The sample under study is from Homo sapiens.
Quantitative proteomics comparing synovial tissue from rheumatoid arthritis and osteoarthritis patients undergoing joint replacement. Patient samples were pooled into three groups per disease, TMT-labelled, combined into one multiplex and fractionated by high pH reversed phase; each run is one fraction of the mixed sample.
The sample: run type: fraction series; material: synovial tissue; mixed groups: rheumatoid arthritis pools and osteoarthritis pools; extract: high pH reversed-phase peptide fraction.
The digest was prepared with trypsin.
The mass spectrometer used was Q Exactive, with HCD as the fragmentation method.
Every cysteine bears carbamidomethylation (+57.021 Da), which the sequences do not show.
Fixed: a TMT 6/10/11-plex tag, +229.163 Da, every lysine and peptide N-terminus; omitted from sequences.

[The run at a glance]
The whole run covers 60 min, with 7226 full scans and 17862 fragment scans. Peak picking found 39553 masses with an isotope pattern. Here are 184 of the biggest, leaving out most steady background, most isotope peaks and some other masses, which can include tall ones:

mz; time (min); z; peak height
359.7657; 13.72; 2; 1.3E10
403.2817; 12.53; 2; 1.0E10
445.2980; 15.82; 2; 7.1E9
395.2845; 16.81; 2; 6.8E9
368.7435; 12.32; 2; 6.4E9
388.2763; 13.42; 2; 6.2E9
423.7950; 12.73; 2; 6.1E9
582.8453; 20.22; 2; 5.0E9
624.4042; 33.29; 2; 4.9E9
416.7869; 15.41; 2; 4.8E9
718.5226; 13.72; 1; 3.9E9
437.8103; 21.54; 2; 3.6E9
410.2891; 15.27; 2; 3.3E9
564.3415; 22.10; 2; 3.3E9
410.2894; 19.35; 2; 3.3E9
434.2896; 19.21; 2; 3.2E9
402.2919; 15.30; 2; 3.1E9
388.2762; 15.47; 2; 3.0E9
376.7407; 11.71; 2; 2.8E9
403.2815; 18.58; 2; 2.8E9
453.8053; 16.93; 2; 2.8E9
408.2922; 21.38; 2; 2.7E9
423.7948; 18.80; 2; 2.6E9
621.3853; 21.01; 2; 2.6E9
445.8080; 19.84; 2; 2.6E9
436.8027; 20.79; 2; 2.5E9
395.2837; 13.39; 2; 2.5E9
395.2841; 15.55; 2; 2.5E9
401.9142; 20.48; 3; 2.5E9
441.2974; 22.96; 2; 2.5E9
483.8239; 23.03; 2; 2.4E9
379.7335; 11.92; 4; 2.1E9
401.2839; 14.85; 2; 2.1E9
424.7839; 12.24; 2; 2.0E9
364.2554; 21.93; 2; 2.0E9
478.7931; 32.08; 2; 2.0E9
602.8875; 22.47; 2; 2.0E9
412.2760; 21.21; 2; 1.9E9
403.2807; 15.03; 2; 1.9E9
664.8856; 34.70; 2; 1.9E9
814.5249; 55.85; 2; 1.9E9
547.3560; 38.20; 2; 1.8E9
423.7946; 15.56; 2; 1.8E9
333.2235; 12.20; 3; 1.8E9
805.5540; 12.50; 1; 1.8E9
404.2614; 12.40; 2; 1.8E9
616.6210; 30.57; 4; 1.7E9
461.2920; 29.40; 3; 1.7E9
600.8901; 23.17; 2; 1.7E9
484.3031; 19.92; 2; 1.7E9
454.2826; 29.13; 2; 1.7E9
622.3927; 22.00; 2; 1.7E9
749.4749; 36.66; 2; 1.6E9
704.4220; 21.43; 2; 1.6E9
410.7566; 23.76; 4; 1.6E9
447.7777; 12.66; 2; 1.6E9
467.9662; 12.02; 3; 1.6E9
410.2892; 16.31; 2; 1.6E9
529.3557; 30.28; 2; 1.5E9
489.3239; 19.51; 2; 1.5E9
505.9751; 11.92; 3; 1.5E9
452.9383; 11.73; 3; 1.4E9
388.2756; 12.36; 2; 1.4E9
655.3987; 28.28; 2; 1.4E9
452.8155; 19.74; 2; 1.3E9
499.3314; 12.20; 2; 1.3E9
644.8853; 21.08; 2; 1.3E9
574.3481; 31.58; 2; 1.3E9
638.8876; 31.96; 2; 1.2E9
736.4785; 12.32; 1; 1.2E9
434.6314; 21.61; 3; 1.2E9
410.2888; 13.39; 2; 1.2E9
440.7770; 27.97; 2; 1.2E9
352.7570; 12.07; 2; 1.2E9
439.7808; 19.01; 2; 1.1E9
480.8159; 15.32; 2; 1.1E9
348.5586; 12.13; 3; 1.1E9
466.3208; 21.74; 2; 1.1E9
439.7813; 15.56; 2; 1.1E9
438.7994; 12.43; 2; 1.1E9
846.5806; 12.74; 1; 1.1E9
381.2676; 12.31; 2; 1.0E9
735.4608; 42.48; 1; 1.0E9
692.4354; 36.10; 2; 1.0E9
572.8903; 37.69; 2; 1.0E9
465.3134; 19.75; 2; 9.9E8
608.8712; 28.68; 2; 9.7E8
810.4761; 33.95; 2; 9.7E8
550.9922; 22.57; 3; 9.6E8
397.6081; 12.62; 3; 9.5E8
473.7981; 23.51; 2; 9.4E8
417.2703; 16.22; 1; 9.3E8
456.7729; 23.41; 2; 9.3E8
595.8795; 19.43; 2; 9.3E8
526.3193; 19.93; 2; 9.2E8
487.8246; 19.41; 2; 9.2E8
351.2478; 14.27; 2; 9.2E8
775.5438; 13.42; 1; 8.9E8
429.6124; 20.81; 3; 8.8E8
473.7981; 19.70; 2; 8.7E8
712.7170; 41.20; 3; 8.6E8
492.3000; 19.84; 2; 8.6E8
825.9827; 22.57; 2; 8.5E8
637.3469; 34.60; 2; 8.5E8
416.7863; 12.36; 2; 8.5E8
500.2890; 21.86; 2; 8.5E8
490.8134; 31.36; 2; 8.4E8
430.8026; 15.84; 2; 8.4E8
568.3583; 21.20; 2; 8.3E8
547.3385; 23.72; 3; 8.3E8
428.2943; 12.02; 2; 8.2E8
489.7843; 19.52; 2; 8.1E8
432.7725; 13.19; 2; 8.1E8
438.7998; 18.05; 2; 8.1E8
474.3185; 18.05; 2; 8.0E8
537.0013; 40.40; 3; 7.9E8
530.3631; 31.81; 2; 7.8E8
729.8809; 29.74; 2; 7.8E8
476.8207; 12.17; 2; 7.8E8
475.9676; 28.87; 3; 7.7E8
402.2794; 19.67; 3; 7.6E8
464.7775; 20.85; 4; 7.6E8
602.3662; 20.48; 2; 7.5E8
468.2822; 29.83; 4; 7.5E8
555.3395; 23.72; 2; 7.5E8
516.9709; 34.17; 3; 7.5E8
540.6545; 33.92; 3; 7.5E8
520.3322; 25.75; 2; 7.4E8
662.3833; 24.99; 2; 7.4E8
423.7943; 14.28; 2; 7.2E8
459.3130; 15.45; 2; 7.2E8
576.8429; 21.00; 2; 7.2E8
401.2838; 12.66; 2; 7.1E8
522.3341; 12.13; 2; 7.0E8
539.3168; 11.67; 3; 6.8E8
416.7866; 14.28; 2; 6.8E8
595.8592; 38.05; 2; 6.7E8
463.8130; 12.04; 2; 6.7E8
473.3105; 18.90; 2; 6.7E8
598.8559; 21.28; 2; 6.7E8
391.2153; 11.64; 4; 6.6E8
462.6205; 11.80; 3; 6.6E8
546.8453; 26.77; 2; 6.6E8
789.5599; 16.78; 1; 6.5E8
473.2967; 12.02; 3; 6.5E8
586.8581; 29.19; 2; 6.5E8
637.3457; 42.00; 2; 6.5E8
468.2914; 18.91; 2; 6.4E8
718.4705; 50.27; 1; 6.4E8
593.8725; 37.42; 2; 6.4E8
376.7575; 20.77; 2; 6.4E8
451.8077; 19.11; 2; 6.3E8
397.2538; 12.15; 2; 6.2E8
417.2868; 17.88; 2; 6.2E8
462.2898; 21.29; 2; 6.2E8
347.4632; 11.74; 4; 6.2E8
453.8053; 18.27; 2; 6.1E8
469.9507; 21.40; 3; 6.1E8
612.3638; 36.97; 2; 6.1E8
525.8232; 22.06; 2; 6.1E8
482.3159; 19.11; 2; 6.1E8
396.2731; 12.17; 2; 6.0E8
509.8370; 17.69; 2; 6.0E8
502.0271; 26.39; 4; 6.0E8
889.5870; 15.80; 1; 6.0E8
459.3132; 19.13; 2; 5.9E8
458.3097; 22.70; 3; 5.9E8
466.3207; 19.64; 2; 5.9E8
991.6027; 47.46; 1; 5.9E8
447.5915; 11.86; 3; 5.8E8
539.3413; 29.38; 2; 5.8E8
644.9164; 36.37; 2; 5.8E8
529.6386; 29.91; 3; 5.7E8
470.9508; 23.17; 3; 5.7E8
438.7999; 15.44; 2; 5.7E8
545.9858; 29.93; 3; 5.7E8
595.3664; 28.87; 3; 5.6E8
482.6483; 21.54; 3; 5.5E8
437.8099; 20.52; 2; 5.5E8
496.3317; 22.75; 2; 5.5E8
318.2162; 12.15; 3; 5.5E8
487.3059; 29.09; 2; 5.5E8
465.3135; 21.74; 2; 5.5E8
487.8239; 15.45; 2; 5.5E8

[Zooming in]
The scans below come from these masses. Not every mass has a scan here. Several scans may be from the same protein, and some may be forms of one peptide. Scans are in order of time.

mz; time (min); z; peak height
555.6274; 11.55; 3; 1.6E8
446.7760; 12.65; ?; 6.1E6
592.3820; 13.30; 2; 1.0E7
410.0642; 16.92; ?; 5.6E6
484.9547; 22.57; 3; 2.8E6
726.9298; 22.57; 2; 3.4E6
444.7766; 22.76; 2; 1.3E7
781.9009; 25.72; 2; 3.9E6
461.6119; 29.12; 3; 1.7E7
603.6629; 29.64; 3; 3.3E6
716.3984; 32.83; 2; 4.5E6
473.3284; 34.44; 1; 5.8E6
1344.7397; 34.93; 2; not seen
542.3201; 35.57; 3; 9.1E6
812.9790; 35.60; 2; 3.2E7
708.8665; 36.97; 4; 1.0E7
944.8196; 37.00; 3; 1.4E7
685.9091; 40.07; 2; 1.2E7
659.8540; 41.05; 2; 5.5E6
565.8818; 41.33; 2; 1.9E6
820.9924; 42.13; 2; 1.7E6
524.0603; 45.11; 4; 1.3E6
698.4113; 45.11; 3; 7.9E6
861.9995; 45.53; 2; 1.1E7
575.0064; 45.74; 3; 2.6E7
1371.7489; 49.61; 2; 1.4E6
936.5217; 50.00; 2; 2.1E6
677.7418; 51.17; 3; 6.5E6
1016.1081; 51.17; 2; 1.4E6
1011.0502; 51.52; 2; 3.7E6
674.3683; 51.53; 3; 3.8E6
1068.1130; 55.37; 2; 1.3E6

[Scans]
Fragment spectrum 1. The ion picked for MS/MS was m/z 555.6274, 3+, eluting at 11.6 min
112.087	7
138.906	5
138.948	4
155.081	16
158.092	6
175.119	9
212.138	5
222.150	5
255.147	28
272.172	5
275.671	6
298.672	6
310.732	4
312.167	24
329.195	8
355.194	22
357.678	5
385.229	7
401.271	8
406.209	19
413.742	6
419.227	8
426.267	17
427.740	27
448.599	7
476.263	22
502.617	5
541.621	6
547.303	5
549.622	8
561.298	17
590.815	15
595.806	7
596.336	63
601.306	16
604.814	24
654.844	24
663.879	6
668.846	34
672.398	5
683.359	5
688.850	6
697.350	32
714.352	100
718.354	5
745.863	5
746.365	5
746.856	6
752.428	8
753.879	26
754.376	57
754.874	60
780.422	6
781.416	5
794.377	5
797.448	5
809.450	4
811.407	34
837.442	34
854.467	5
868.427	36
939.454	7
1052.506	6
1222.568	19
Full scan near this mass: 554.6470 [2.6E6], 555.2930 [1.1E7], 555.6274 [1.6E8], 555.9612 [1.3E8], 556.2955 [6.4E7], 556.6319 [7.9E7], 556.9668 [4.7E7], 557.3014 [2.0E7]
Best candidate: no confident match

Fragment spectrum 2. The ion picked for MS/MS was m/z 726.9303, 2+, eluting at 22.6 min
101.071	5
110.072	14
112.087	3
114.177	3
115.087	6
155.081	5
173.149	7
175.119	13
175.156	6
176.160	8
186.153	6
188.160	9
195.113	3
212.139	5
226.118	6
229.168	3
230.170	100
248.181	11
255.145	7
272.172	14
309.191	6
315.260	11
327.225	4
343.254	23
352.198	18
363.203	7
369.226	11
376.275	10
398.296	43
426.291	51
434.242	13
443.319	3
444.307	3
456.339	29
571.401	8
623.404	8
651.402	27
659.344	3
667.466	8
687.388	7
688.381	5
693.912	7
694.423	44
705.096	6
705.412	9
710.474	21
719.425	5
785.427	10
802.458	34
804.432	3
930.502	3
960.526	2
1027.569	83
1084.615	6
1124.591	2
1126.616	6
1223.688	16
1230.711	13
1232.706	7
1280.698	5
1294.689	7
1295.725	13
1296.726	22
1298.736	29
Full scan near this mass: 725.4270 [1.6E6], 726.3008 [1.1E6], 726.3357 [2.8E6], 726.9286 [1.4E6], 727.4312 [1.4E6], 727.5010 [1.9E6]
Best candidate: PVPQPPPAAPPR [0.99]
Source protein: Angiopoietin-related protein 2 (ANGPTL2, Q9UKU9)
Interpreted peaks:
mz,ion
175.119,y1
272.172,y2
369.226,y3
705.412,y7
802.458,y8
1027.569,y10
327.225,b1
426.291,b2
651.402,b4
255.145,y2-NH3
352.198,y3-NH3
688.381,y7-NH3
785.427,y8-NH3
398.296,a2
623.404,a4
363.203,int PPPA
434.242,int PPPAA
101.071,Imm-Q
112.087,Imm-R-NH3
230.170,cleaved tag

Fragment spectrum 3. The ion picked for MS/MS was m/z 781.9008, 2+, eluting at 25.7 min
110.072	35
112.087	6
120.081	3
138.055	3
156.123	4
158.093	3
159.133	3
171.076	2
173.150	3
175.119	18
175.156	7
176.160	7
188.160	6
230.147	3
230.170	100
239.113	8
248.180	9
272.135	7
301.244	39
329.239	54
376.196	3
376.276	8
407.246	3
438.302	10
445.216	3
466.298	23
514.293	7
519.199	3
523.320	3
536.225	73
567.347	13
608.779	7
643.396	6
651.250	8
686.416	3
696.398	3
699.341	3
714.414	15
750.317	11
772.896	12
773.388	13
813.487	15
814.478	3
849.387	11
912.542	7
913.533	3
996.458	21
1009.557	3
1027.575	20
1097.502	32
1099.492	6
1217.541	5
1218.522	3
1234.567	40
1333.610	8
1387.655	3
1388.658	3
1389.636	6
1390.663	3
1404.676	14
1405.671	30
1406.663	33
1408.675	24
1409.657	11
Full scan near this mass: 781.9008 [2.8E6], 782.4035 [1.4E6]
Best candidate: VHTFVVDCSNR [0.99]
Source protein: Estradiol 17-beta-dehydrogenase 11 (HSD17B11, Q8NBQ5)
Interpreted peaks:
mz,ion
175.119,y1
376.196,y3
536.225,y4
651.250,y5
750.317,y6
849.387,y7
996.458,y8
1097.502,y9
1234.567,y10
329.239,b1
466.298,b2
567.347,b3
714.414,b4
813.487,b5
407.246,b5^2
912.542,b6
1027.575,b7
514.293,b7^2
158.093,y1-NH3
272.135,y2-NH3
519.199,y4-NH3
1217.541,y10-NH3
608.779,y10-H2O^2
696.398,b4-H2O
1009.557,b7-H2O
301.244,a1
438.302,a2
686.416,a4
772.896,precursor-H2O^2
773.388,precursor-NH3^2
239.113,int HT
110.072,Imm-H
112.087,Imm-R-NH3
120.081,Imm-F
230.170,cleaved tag

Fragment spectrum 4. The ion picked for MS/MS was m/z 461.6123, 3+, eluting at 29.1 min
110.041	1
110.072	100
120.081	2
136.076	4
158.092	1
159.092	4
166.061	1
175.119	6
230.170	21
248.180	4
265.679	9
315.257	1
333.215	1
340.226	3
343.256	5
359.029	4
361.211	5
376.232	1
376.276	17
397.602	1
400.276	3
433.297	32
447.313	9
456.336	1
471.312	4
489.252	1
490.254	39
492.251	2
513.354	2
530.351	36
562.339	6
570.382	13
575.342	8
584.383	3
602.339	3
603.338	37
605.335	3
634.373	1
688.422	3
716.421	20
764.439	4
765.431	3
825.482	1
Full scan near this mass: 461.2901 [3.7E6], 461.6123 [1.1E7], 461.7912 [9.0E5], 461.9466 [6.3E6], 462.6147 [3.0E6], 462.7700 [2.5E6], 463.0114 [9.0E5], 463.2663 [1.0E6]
Best candidate: MEILHPGK [0.99]
Source protein: Complement component C6 (C6, P13671)
Interpreted peaks:
mz,ion
376.276,y1
433.297,y2
530.351,y3
265.679,y3^2
361.211,b1
490.254,b2
603.338,b3
716.421,b4
333.215,a1
575.342,a3
688.422,a4
110.072,Imm-H
230.170,cleaved tag

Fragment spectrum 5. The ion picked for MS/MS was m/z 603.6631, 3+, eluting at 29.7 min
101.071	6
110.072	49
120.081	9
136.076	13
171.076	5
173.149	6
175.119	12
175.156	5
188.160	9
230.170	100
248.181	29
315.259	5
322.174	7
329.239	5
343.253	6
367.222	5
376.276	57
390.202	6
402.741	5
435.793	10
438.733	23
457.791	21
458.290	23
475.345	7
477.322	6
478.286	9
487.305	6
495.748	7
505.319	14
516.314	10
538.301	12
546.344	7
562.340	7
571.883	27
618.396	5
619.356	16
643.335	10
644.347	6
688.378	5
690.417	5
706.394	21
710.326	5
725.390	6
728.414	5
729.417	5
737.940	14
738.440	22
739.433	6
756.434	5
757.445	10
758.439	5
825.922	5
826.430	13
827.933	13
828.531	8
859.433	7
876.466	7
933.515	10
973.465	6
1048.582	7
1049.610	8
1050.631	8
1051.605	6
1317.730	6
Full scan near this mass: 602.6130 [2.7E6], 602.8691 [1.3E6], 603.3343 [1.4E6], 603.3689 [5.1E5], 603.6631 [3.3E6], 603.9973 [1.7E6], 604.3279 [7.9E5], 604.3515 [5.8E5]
Best candidate: FRPMDNLSGGEK [0.99]
Source protein: Structural maintenance of chromosomes protein 1A (SMC1A, Q14683)
Interpreted peaks:
mz,ion
376.276,y1
505.319,y2
562.340,y3
619.356,y4
706.394,y5
933.515,y7
876.466,b5
438.733,b5^2
495.748,b6^2
487.305,y2-H2O
688.378,y5-H2O
516.314,b2-NH3
859.433,b5-NH3
973.465,b6-NH3
120.081,Imm-F
230.170,cleaved tag

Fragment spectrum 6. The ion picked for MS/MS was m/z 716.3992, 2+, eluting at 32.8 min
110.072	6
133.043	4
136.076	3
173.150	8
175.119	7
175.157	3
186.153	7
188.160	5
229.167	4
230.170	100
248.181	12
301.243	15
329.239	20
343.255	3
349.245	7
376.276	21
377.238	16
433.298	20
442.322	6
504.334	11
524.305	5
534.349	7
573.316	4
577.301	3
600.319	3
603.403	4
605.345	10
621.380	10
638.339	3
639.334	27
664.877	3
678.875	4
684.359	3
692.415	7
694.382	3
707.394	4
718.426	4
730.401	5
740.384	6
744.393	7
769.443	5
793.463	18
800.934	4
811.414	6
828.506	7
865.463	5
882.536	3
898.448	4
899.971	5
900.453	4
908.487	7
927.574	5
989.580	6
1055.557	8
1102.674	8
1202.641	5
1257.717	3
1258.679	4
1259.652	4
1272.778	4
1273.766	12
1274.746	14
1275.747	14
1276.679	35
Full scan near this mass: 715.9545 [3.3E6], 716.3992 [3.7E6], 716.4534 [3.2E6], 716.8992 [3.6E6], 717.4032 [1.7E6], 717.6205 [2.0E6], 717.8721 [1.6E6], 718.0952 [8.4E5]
Best candidate: FFDTASTGK [0.99]
Source protein: Fibrinogen alpha chain (FGA, P02671)
Interpreted peaks:
mz,ion
376.276,y1
433.298,y2
534.349,y3
621.380,y4
692.415,y5
793.463,y6
908.487,y7
1055.557,y8
377.238,b1
524.305,b2
639.334,b3
740.384,b4
811.414,b5
898.448,b6
349.245,a1
707.394,precursor-H2O^2
230.170,cleaved tag

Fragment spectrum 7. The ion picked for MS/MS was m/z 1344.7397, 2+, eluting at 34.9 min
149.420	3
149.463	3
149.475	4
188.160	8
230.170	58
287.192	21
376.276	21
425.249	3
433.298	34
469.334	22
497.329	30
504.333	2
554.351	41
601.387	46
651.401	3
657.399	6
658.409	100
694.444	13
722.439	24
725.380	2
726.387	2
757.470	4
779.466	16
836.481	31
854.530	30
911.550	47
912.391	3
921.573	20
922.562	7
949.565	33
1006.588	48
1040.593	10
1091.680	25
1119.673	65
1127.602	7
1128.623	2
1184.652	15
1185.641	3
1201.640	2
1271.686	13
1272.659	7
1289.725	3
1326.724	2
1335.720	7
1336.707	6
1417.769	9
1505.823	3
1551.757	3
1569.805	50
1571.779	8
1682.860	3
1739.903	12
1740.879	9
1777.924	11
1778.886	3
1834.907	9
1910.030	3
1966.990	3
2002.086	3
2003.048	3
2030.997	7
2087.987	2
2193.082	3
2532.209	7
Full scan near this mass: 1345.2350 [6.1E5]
Best candidate: GPLGPAGGIGLP(ox)GQSGSEGPVGPAGK [0.75]
Source protein: Collagen alpha-3(V) chain (COL5A3, P25940), if the peptide is right
Interpreted peaks:
mz,ion
376.276,y1
433.298,y2
504.333,y3
601.387,y4
658.409,y5
757.470,y6
854.530,y7
911.550,y8
1040.593,y9
1184.652,y11
1271.686,y12
1569.805,y15
1739.903,y17
1910.030,y19
1201.640,y25^2
287.192,b1
497.329,b3
554.351,b4
651.401,b5
722.439,b6
779.466,b7
836.481,b8
949.565,b9
1006.588,b10
1119.673,b11
1777.924,b18
469.334,a3
694.444,a6
921.573,a9
1091.680,a11
1335.720,precursor-H2O^2
230.170,cleaved tag

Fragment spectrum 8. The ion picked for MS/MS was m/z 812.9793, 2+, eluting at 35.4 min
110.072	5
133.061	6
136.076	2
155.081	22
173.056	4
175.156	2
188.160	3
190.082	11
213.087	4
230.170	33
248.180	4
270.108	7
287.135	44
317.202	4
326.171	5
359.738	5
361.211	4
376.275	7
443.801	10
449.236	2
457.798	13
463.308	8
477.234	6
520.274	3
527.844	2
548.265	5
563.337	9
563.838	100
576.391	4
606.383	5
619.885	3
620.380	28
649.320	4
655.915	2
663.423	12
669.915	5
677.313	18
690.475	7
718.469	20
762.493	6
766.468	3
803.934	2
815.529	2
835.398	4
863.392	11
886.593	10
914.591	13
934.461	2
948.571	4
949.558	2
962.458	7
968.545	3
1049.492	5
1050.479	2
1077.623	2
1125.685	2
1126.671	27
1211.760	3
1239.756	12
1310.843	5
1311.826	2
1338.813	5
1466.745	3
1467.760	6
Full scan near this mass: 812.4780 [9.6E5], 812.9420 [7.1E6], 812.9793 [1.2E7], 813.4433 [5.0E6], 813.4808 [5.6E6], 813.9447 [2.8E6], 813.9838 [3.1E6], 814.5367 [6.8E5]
Best candidate: MKPVPDLVPGN [0.99]
Source protein: Fibrinogen alpha chain (FGA, P02671)
Interpreted peaks:
mz,ion
133.061,y1
190.082,y2
287.135,y3
361.211,b1
718.469,b2
815.529,b3
914.591,b4
1126.671,b6
563.838,b6^2
1239.756,b7
620.380,b7^2
1338.813,b8
669.915,b8^2
173.056,y2-NH3
270.108,y3-NH3
690.475,a2
886.593,a4
1211.760,a7
155.081,int PG
213.087,int PD
326.171,int PDL
230.170,cleaved tag

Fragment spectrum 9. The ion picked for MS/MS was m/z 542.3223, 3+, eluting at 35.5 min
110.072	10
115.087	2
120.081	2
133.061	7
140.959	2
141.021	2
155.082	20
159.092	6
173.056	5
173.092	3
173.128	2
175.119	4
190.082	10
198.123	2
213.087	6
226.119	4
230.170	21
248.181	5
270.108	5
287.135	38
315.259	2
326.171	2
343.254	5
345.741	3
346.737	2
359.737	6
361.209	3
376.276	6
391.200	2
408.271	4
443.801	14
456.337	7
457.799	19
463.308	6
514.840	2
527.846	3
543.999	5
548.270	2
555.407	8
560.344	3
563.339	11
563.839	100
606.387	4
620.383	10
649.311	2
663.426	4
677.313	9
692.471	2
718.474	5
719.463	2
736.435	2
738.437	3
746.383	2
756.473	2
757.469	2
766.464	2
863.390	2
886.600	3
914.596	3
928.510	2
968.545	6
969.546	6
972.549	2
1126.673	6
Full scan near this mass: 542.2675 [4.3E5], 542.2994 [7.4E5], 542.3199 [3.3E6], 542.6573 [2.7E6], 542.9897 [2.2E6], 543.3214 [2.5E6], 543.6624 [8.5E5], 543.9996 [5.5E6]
Same neutral mass as scan 8, in a different charge state and at about the same time. Recurring here: that scan's b2, b4, b6, b6^2, b7^2, y1, y2 and y3.
Best candidate: MKPVPDLVPGN [0.99]
Source protein: Fibrinogen alpha chain (FGA, P02671)
Interpreted peaks:
mz,ion
133.061,y1
190.082,y2
287.135,y3
361.209,b1
718.474,b2
359.737,b2^2
408.271,b3^2
914.596,b4
457.799,b4^2
1126.673,b6
563.839,b6^2
620.383,b7^2
173.056,y2-NH3
270.108,y3-NH3
738.437,b10-NH3^2
886.600,a4
155.082,int PG
213.087,int PD
326.171,int PDL
230.170,cleaved tag

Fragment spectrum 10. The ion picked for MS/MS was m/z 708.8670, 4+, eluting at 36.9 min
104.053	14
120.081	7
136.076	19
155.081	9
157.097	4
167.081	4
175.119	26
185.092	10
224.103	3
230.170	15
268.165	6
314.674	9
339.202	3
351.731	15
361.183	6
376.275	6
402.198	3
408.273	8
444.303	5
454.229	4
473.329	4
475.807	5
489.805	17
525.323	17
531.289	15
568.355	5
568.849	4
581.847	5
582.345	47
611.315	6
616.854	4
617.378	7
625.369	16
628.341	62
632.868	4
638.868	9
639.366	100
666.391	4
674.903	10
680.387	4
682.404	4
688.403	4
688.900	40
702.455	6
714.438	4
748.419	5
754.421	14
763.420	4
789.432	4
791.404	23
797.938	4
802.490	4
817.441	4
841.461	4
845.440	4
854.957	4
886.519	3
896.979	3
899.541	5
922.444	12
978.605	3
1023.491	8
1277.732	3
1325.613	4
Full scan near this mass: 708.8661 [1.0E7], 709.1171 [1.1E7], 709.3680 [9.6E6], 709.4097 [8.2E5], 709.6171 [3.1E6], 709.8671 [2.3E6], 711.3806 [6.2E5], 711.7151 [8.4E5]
Best candidate: KDLYANNVMSGGTTMYPGIADR [0.99]
Source protein: Actin, alpha skeletal muscle (ACTA1, P68133)
Interpreted peaks:
mz,ion
175.119,y1
361.183,y3
531.289,y5
628.341,y6
314.674,y6^2
791.404,y7
922.444,y8
1023.491,y9
1325.613,y13
702.455,b2
351.731,b2^2
408.273,b3^2
978.605,b4
489.805,b4^2
525.323,b5^2
582.345,b6^2
1277.732,b7
639.366,b7^2
688.900,b8^2
754.421,b9^2
797.938,b10^2
854.957,b12^2
611.315,y6-NH3
680.387,b8-NH3^2
817.441,b11-H2O^2
155.081,int PG
268.165,int PGI
339.202,int PGIA
454.229,int PGIAD
104.053,Imm-M
136.076,Imm-Y
230.170,cleaved tag

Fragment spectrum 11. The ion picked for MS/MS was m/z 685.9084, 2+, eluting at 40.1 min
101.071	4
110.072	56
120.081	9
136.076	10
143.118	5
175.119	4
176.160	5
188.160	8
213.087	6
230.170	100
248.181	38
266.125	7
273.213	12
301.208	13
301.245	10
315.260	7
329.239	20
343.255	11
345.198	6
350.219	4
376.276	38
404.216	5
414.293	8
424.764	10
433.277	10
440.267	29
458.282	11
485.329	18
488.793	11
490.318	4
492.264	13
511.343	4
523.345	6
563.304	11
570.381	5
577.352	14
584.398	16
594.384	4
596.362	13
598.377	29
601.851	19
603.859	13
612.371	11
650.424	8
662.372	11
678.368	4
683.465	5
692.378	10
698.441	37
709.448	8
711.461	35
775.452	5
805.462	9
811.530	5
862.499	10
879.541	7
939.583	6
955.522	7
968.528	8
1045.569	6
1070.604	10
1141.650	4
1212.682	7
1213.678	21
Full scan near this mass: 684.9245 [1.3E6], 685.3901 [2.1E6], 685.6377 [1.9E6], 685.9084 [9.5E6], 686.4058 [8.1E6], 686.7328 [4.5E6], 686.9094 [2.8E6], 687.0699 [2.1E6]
Best candidate: FDAVIGYK [0.98]
Source protein: Estradiol 17-beta-dehydrogenase 11 (HSD17B11, Q8NBQ5)
Interpreted peaks:
mz,ion
376.276,y1
596.362,y3
709.448,y4
879.541,y6
492.264,b2
563.304,b3
662.372,b4
775.452,b5
488.793,y7-H2O^2
120.081,Imm-F
136.076,Imm-Y
230.170,cleaved tag

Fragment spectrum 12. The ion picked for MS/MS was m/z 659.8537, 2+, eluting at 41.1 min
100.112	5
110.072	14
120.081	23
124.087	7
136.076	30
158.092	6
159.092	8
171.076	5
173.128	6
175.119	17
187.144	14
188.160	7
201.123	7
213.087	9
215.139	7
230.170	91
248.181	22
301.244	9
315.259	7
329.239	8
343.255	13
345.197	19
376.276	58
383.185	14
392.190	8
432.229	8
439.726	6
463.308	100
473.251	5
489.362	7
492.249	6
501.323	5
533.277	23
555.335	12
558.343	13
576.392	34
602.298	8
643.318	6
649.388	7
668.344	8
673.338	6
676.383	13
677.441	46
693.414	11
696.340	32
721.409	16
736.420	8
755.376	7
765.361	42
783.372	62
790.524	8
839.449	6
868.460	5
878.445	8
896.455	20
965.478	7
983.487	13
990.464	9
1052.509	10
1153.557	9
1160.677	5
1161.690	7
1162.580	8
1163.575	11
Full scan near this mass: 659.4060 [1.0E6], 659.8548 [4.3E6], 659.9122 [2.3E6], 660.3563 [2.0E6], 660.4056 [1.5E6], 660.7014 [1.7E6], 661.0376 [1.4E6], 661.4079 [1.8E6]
Best candidate: VFAEYASFR [0.90]
Source protein: Angiopoietin-related protein 2 (ANGPTL2, Q9UKU9)
Interpreted peaks:
mz,ion
175.119,y1
643.318,y5
990.464,y8
329.239,b1
676.383,b4
839.449,b5
158.092,y1-NH3
392.190,y3-NH3
301.244,a1
120.081,Imm-F
136.076,Imm-Y
230.170,cleaved tag

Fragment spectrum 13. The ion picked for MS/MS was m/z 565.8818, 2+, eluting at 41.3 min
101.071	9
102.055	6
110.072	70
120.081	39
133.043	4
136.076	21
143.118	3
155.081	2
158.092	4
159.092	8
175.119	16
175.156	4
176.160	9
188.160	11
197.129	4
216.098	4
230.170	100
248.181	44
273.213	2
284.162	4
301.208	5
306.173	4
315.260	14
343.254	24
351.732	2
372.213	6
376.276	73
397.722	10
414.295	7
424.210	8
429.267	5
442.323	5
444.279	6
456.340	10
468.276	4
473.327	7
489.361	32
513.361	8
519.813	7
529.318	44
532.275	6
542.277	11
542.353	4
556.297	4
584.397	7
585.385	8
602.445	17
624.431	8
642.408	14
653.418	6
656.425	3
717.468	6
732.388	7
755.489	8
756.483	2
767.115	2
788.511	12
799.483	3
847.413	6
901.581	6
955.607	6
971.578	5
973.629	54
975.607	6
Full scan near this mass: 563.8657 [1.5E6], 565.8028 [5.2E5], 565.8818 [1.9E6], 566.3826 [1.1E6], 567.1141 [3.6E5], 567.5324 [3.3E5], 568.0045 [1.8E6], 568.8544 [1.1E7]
Best candidate: none found

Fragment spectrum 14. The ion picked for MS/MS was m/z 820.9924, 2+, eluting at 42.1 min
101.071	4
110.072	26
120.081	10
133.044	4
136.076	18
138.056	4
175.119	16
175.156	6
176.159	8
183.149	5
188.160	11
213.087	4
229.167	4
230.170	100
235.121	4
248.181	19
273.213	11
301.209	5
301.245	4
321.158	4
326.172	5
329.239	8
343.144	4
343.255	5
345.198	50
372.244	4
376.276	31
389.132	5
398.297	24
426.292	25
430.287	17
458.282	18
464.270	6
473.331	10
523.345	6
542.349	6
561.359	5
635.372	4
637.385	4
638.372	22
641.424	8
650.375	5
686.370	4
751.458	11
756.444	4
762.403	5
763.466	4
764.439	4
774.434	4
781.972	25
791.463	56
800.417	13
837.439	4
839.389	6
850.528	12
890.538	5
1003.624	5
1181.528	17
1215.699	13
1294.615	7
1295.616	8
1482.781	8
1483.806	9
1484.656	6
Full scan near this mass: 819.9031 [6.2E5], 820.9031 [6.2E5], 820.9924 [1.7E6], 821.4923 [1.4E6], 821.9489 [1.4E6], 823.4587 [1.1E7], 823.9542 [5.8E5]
Best candidate: PVPDLVPGNFK [0.99]
Source protein: Fibrinogen alpha chain (FGA, P02671)
Interpreted peaks:
mz,ion
376.276,y1
637.385,y3
791.463,y5
890.538,y6
1003.624,y7
1215.699,y9
426.292,b2
523.345,b3
638.372,b4
751.458,b5
850.528,b6
774.434,y5-NH3
398.297,a2
326.172,int PDL
120.081,Imm-F
230.170,cleaved tag

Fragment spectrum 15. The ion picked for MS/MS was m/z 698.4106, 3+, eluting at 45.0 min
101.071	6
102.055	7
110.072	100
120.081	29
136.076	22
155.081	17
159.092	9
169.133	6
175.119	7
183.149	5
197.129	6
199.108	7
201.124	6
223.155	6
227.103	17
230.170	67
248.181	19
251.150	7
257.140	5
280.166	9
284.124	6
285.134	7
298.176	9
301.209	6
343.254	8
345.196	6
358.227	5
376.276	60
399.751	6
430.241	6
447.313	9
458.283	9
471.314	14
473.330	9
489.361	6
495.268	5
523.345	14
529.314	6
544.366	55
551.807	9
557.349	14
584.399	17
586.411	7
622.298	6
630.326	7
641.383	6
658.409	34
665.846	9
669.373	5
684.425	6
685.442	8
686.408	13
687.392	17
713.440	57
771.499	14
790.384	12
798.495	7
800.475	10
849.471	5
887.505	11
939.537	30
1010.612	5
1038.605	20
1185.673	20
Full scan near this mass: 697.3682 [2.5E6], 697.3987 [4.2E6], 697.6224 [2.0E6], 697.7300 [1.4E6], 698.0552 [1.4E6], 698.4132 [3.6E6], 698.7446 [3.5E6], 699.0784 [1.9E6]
Best candidate: AGLLEPEVFHLNPAK [0.99]
Source protein: Carnitine O-palmitoyltransferase 2, mitochondrial (CPT2, P23786)
Interpreted peaks:
mz,ion
376.276,y1
447.313,y2
544.366,y3
658.409,y4
771.499,y5
301.209,b1
358.227,b2
471.314,b3
584.399,b4
713.440,b5
939.537,b7
1038.605,b8
1185.673,b9
641.383,y4-NH3
685.442,a5
1010.612,a8
199.108,int EP-CO
223.155,int HL-CO
227.103,int EP
251.150,int HL
257.140,int FH-CO
285.134,int FH
102.055,Imm-E
110.072,Imm-H
120.081,Imm-F
230.170,cleaved tag

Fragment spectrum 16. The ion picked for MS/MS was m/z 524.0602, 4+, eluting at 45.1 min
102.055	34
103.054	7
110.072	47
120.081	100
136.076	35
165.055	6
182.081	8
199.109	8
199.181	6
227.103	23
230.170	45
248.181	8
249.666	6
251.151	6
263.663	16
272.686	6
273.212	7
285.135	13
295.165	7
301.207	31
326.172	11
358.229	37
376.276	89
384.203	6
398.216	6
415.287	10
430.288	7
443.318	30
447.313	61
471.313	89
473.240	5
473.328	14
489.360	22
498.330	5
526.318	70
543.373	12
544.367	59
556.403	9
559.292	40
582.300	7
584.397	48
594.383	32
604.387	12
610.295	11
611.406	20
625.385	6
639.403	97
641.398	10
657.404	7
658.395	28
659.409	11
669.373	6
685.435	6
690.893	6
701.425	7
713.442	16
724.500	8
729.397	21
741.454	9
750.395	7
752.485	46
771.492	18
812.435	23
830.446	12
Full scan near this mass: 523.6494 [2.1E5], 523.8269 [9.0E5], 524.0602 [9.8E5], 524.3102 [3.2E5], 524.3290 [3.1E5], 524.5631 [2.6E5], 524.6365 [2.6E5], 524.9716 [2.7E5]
Same neutral mass as scan 15, at another charge and at about the same time. Shared peaks include that scan's b2, b3, b4, b5, y1, y2, y3 and y5.
Best candidate: AGLLEPEVFHLNPAK [0.99]
Source protein: Carnitine O-palmitoyltransferase 2, mitochondrial (CPT2, P23786)
Interpreted peaks:
mz,ion
376.276,y1
447.313,y2
544.367,y3
272.686,y3^2
771.492,y5
690.893,y10^2
301.207,b1
358.229,b2
471.313,b3
584.397,b4
713.442,b5
430.288,y2-NH3
273.212,a1
443.318,a3
556.403,a4
199.109,int EP-CO
227.103,int EP
251.151,int HL
285.135,int FH
326.172,int PEV
384.203,int VFH
398.216,int FHL
473.240,int PEVF
610.295,int PEVFH
102.055,Imm-E
110.072,Imm-H
120.081,Imm-F
230.170,cleaved tag

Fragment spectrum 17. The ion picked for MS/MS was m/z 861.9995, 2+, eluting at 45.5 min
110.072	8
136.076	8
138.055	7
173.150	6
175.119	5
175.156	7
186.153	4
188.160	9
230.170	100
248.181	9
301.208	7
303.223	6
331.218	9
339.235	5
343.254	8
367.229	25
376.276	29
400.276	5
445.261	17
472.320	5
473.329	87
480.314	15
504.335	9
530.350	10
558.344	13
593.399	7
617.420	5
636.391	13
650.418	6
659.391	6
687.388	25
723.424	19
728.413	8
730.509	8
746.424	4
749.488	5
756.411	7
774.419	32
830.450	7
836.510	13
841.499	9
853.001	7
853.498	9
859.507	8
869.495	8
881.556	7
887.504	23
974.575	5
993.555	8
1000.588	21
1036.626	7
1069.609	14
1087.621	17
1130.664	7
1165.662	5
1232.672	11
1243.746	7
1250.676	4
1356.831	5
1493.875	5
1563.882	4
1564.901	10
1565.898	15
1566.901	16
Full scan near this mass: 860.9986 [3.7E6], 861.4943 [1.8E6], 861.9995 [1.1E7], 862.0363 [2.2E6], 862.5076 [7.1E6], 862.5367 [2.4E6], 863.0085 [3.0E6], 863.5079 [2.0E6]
Best candidate: TNLESILSYPK [0.90]
Source protein: Plasma protease C1 inhibitor (SERPING1, P05155)
Interpreted peaks:
mz,ion
376.276,y1
473.329,y2
636.391,y3
723.424,y4
836.510,y5
1036.626,y7
1165.662,y8
331.218,b1
445.261,b2
558.344,b3
687.388,b4
774.419,b5
887.504,b6
1000.588,b7
1087.621,b8
1250.676,b9
756.411,b5-H2O
869.495,b6-H2O
1069.609,b8-H2O
1232.672,b9-H2O
303.223,a1
530.350,a3
659.391,a4
746.424,a5
859.507,a6
853.001,precursor-H2O^2
853.498,precursor-NH3^2
136.076,Imm-Y
230.170,cleaved tag

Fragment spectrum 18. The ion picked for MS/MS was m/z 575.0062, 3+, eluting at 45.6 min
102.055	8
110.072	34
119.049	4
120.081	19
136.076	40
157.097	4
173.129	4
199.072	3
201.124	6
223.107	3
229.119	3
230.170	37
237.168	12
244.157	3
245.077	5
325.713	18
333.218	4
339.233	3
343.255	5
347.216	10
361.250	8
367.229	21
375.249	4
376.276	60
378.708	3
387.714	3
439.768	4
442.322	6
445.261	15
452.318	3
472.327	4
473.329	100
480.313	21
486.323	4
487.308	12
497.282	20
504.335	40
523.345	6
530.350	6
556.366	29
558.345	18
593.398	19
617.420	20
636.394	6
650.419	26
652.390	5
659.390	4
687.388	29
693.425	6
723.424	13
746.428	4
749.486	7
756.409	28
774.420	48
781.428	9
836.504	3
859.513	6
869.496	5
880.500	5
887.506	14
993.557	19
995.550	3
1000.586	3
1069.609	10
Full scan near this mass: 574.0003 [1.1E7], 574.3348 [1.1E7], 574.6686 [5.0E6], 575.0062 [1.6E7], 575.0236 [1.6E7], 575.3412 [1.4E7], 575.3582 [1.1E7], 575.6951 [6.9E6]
The same neutral mass as scan 17, in a different charge state and at about the same time. Recurring here: that scan's b5, b6, b7, y1, y2, y3, y4 and y5.
Best candidate: TNLESILSYPK [0.99]
Source protein: Plasma protease C1 inhibitor (SERPING1, P05155)
Interpreted peaks:
mz,ion
376.276,y1
473.329,y2
237.168,y2^2
636.394,y3
723.424,y4
836.504,y5
445.261,b2
558.345,b3
687.388,b4
774.420,b5
887.506,b6
1000.586,b7
756.409,b5-H2O
869.496,b6-H2O
1069.609,b8-H2O
530.350,a3
659.390,a4
746.428,a5
859.513,a6
173.129,int SI-CO
201.124,int SI
102.055,Imm-E
136.076,Imm-Y
230.170,cleaved tag
Probably mixed in: LVNHFVEEFK [z=3] - b2 442.322, y2 523.345, b3 556.366, y3 652.390, b4 693.425, y4 781.428, y5 880.500

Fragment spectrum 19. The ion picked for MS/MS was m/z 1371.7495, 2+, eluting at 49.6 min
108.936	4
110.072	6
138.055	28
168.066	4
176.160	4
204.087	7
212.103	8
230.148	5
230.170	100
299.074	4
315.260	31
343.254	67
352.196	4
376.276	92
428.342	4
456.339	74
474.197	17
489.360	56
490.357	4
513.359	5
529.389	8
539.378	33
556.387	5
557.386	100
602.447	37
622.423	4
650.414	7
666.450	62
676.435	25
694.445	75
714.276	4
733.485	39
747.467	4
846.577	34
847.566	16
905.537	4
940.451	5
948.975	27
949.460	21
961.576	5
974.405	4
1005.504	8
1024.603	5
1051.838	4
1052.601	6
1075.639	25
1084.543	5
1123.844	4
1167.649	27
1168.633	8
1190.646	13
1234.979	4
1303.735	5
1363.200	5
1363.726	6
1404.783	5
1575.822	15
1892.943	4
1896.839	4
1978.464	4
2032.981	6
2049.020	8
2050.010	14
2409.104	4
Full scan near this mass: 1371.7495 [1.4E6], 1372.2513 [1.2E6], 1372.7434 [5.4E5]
Best candidate: IITHPNFN(deam)GNTLDNDIMLIK [0.95]
Source protein: Trypsin (P00761, Sus scrofa), a common contaminant
Interpreted peaks:
mz,ion
376.276,y1
489.360,y2
602.447,y3
733.485,y4
846.577,y5
961.576,y6
1075.639,y7
1190.646,y8
1303.735,y9
1404.783,y10
2049.020,y16
343.254,b1
456.339,b2
557.386,b3
694.445,b4
905.537,b6
1052.601,b7
1167.649,b8
948.975,b15^2
1005.504,b16^2
1084.543,y17-H2O^2
539.378,b3-H2O
676.435,b4-H2O
940.451,b15-NH3^2
315.260,a1
428.342,a2
529.389,a3
666.450,a4
212.103,int PN
352.196,int ITH
474.197,int PNFN(deam)
110.072,Imm-H
230.170,cleaved tag
2050.010,y16+i

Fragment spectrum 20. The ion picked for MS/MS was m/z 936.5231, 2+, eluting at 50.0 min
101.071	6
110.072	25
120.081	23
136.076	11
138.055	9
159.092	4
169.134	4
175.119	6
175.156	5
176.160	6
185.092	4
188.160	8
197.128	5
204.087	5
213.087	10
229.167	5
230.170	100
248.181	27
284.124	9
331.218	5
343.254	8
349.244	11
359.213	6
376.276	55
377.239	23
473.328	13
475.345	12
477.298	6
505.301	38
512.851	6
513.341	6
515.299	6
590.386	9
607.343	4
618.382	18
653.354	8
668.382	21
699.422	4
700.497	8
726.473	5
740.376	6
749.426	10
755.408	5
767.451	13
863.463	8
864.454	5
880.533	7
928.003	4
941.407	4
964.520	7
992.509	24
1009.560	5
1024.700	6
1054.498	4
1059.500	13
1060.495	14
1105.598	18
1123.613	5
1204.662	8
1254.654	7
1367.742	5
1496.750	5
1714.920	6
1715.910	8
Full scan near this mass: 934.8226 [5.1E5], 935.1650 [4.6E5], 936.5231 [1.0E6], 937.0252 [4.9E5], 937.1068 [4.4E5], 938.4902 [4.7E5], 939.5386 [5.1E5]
Best candidate: FQIMNEIVYEK [0.99]
Source protein: U5 small nuclear ribonucleoprotein 200 kDa helicase (SNRNP200, O75643)
Interpreted peaks:
mz,ion
376.276,y1
668.382,y3
767.451,y4
880.533,y5
1123.613,y7
1254.654,y8
377.239,b1
505.301,b2
618.382,b3
749.426,b4
863.463,b5
992.509,b6
1105.598,b7
1204.662,b8
1367.742,b9
1496.750,b10
349.244,a1
477.298,a2
590.386,a3
928.003,precursor-NH3^2
101.071,Imm-Q
120.081,Imm-F
136.076,Imm-Y
230.170,cleaved tag

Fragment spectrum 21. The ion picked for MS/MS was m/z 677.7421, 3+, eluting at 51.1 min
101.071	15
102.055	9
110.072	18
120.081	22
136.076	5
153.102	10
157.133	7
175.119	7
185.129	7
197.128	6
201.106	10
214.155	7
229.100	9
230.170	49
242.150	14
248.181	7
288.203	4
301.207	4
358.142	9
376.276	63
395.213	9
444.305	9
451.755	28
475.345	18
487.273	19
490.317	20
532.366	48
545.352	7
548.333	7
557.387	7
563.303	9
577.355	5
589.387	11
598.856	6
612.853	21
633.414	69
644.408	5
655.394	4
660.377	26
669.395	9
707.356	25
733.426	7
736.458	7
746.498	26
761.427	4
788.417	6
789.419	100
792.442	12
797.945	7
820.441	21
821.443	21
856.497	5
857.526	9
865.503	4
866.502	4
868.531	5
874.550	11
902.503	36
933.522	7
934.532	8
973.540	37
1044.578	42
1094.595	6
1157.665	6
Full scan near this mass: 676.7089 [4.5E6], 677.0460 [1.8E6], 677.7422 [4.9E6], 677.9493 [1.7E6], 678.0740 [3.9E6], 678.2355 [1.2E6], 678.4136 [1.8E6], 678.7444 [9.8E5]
Best candidate: TLTDELAALQITGVK [0.99]
Source protein: Estradiol 17-beta-dehydrogenase 11 (HSD17B11, Q8NBQ5)
Interpreted peaks:
mz,ion
376.276,y1
475.345,y2
532.366,y3
633.414,y4
746.498,y5
874.550,y6
444.305,b2
545.352,b3
660.377,b4
789.419,b5
902.503,b6
973.540,b7
1044.578,b8
1157.665,b9
857.526,y6-NH3
761.427,a5
157.133,int LA-CO
185.129,int LA
214.155,int LQ-CO
242.150,int LQ
101.071,Imm-Q
102.055,Imm-E
230.170,cleaved tag

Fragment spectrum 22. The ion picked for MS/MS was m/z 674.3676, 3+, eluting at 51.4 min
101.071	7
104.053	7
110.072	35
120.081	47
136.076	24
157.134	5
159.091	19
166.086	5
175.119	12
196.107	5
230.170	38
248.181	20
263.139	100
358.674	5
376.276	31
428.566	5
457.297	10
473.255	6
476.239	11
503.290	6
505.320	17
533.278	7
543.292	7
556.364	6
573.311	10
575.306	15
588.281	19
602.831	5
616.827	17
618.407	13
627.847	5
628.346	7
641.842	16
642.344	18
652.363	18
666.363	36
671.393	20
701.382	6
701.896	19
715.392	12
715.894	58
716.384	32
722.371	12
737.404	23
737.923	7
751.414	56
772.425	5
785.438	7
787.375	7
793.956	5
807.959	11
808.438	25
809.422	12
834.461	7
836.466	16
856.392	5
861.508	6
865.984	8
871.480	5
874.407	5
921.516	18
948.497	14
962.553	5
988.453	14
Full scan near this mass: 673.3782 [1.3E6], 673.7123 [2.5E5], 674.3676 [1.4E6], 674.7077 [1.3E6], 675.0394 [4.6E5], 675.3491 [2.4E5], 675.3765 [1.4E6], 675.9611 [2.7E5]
Best candidate: SSELRPGEFVVAIGSPF [0.99]
Source protein: Serine protease HTRA1 (HTRA1, Q92743)
Interpreted peaks:
mz,ion
166.086,y1
263.139,y2
533.278,b3
543.292,b8^2
616.827,b9^2
666.363,b10^2
715.894,b11^2
751.414,b12^2
807.959,b13^2
836.466,b14^2
628.346,b4-H2O
785.438,b5-NH3
120.081,Imm-F
230.170,cleaved tag

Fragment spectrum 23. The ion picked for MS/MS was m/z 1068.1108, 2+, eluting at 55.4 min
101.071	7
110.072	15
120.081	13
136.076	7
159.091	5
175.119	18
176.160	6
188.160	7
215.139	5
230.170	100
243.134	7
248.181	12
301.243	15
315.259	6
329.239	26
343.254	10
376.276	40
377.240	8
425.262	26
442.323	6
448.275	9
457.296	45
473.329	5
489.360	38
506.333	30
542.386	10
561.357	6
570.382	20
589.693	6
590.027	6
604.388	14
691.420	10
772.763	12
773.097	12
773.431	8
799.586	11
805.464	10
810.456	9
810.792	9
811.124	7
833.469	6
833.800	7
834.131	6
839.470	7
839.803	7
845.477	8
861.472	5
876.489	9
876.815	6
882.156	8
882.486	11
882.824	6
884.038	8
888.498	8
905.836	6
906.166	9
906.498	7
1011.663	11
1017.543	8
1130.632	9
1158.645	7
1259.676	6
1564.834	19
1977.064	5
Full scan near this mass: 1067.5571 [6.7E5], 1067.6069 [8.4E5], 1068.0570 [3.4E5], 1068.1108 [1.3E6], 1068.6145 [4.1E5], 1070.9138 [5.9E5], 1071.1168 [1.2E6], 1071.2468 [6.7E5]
Best candidate: VQLPTETLQELLDLHR isolated at M+1 [0.70]
Source protein: Guanylate-binding protein 1 (GBP1, P32455) (or a close relative), if the peptide is right
Interpreted peaks:
mz,ion
175.119,y1
425.262,y3
1564.834,y13
839.470,y14^2
329.239,b1
457.296,b2
570.382,b3
301.243,a1
542.386,a3
101.071,Imm-Q
110.072,Imm-H
230.170,cleaved tag

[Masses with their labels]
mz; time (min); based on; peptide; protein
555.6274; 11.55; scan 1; unassigned; -
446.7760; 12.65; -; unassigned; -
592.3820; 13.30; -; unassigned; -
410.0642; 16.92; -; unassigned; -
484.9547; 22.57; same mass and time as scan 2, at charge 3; PVPQPPPAAPPR; ANGPTL2
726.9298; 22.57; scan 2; PVPQPPPAAPPR; ANGPTL2
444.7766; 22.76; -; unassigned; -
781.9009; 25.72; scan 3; VHTFVVDCSNR; HSD17B11
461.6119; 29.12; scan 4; MEILHPGK; C6
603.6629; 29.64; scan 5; FRPMDNLSGGEK; SMC1A
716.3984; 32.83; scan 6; FFDTASTGK; FGA
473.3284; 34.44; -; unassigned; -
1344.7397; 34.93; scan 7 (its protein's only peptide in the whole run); GPLGPAGGIGLP(ox)GQSGSEGPVGPAGK (uncertain); COL5A3, if the peptide is right (rests on one peptide)
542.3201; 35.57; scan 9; MKPVPDLVPGN; FGA
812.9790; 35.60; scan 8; MKPVPDLVPGN; FGA
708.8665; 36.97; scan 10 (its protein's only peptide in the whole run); KDLYANNVMSGGTTMYPGIADR; ACTA1 (rests on one peptide)
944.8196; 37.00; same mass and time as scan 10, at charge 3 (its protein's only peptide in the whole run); KDLYANNVMSGGTTMYPGIADR; ACTA1 (rests on one peptide)
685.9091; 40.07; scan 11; FDAVIGYK; HSD17B11
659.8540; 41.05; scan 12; VFAEYASFR; ANGPTL2
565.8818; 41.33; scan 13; unassigned; -
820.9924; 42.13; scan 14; PVPDLVPGNFK; FGA
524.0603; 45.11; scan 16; AGLLEPEVFHLNPAK; CPT2
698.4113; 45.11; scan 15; AGLLEPEVFHLNPAK; CPT2
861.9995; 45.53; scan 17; TNLESILSYPK; SERPING1
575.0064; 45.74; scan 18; TNLESILSYPK; SERPING1
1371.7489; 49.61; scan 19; IITHPNFN(deam)GNTLDNDIMLIK; Trypsin (P00761) of Sus scrofa, a contaminant
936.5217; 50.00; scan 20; FQIMNEIVYEK; SNRNP200
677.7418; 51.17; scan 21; TLTDELAALQITGVK; HSD17B11
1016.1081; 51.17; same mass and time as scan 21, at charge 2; TLTDELAALQITGVK; HSD17B11
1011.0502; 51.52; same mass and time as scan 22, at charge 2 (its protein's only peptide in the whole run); SSELRPGEFVVAIGSPF; HTRA1 (rests on one peptide)
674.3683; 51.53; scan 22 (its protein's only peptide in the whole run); SSELRPGEFVVAIGSPF; HTRA1 (rests on one peptide)
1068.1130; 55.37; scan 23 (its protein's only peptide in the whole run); VQLPTETLQELLDLHR isolated at M+1 (uncertain); GBP1 (or a close relative), if the peptide is right (rests on one peptide)

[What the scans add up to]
- Scans 2 and 12: 2 peptides of Angiopoietin-related protein 2 (ANGPTL2, Q9UKU9). These scans cover residues 212-223 and 377-385 of its 493 residues.
- Scans 3, 11 and 21: 3 peptides of Estradiol 17-beta-dehydrogenase 11 (HSD17B11, Q8NBQ5). These scans cover residues 87-97, 198-212 and 289-296 of its 300 residues.
- Scans 6, 8, 9 and 14: 3 peptides of Fibrinogen alpha chain (FGA, P02671). These scans cover residues 226-238 and 519-527 of its 866 residues.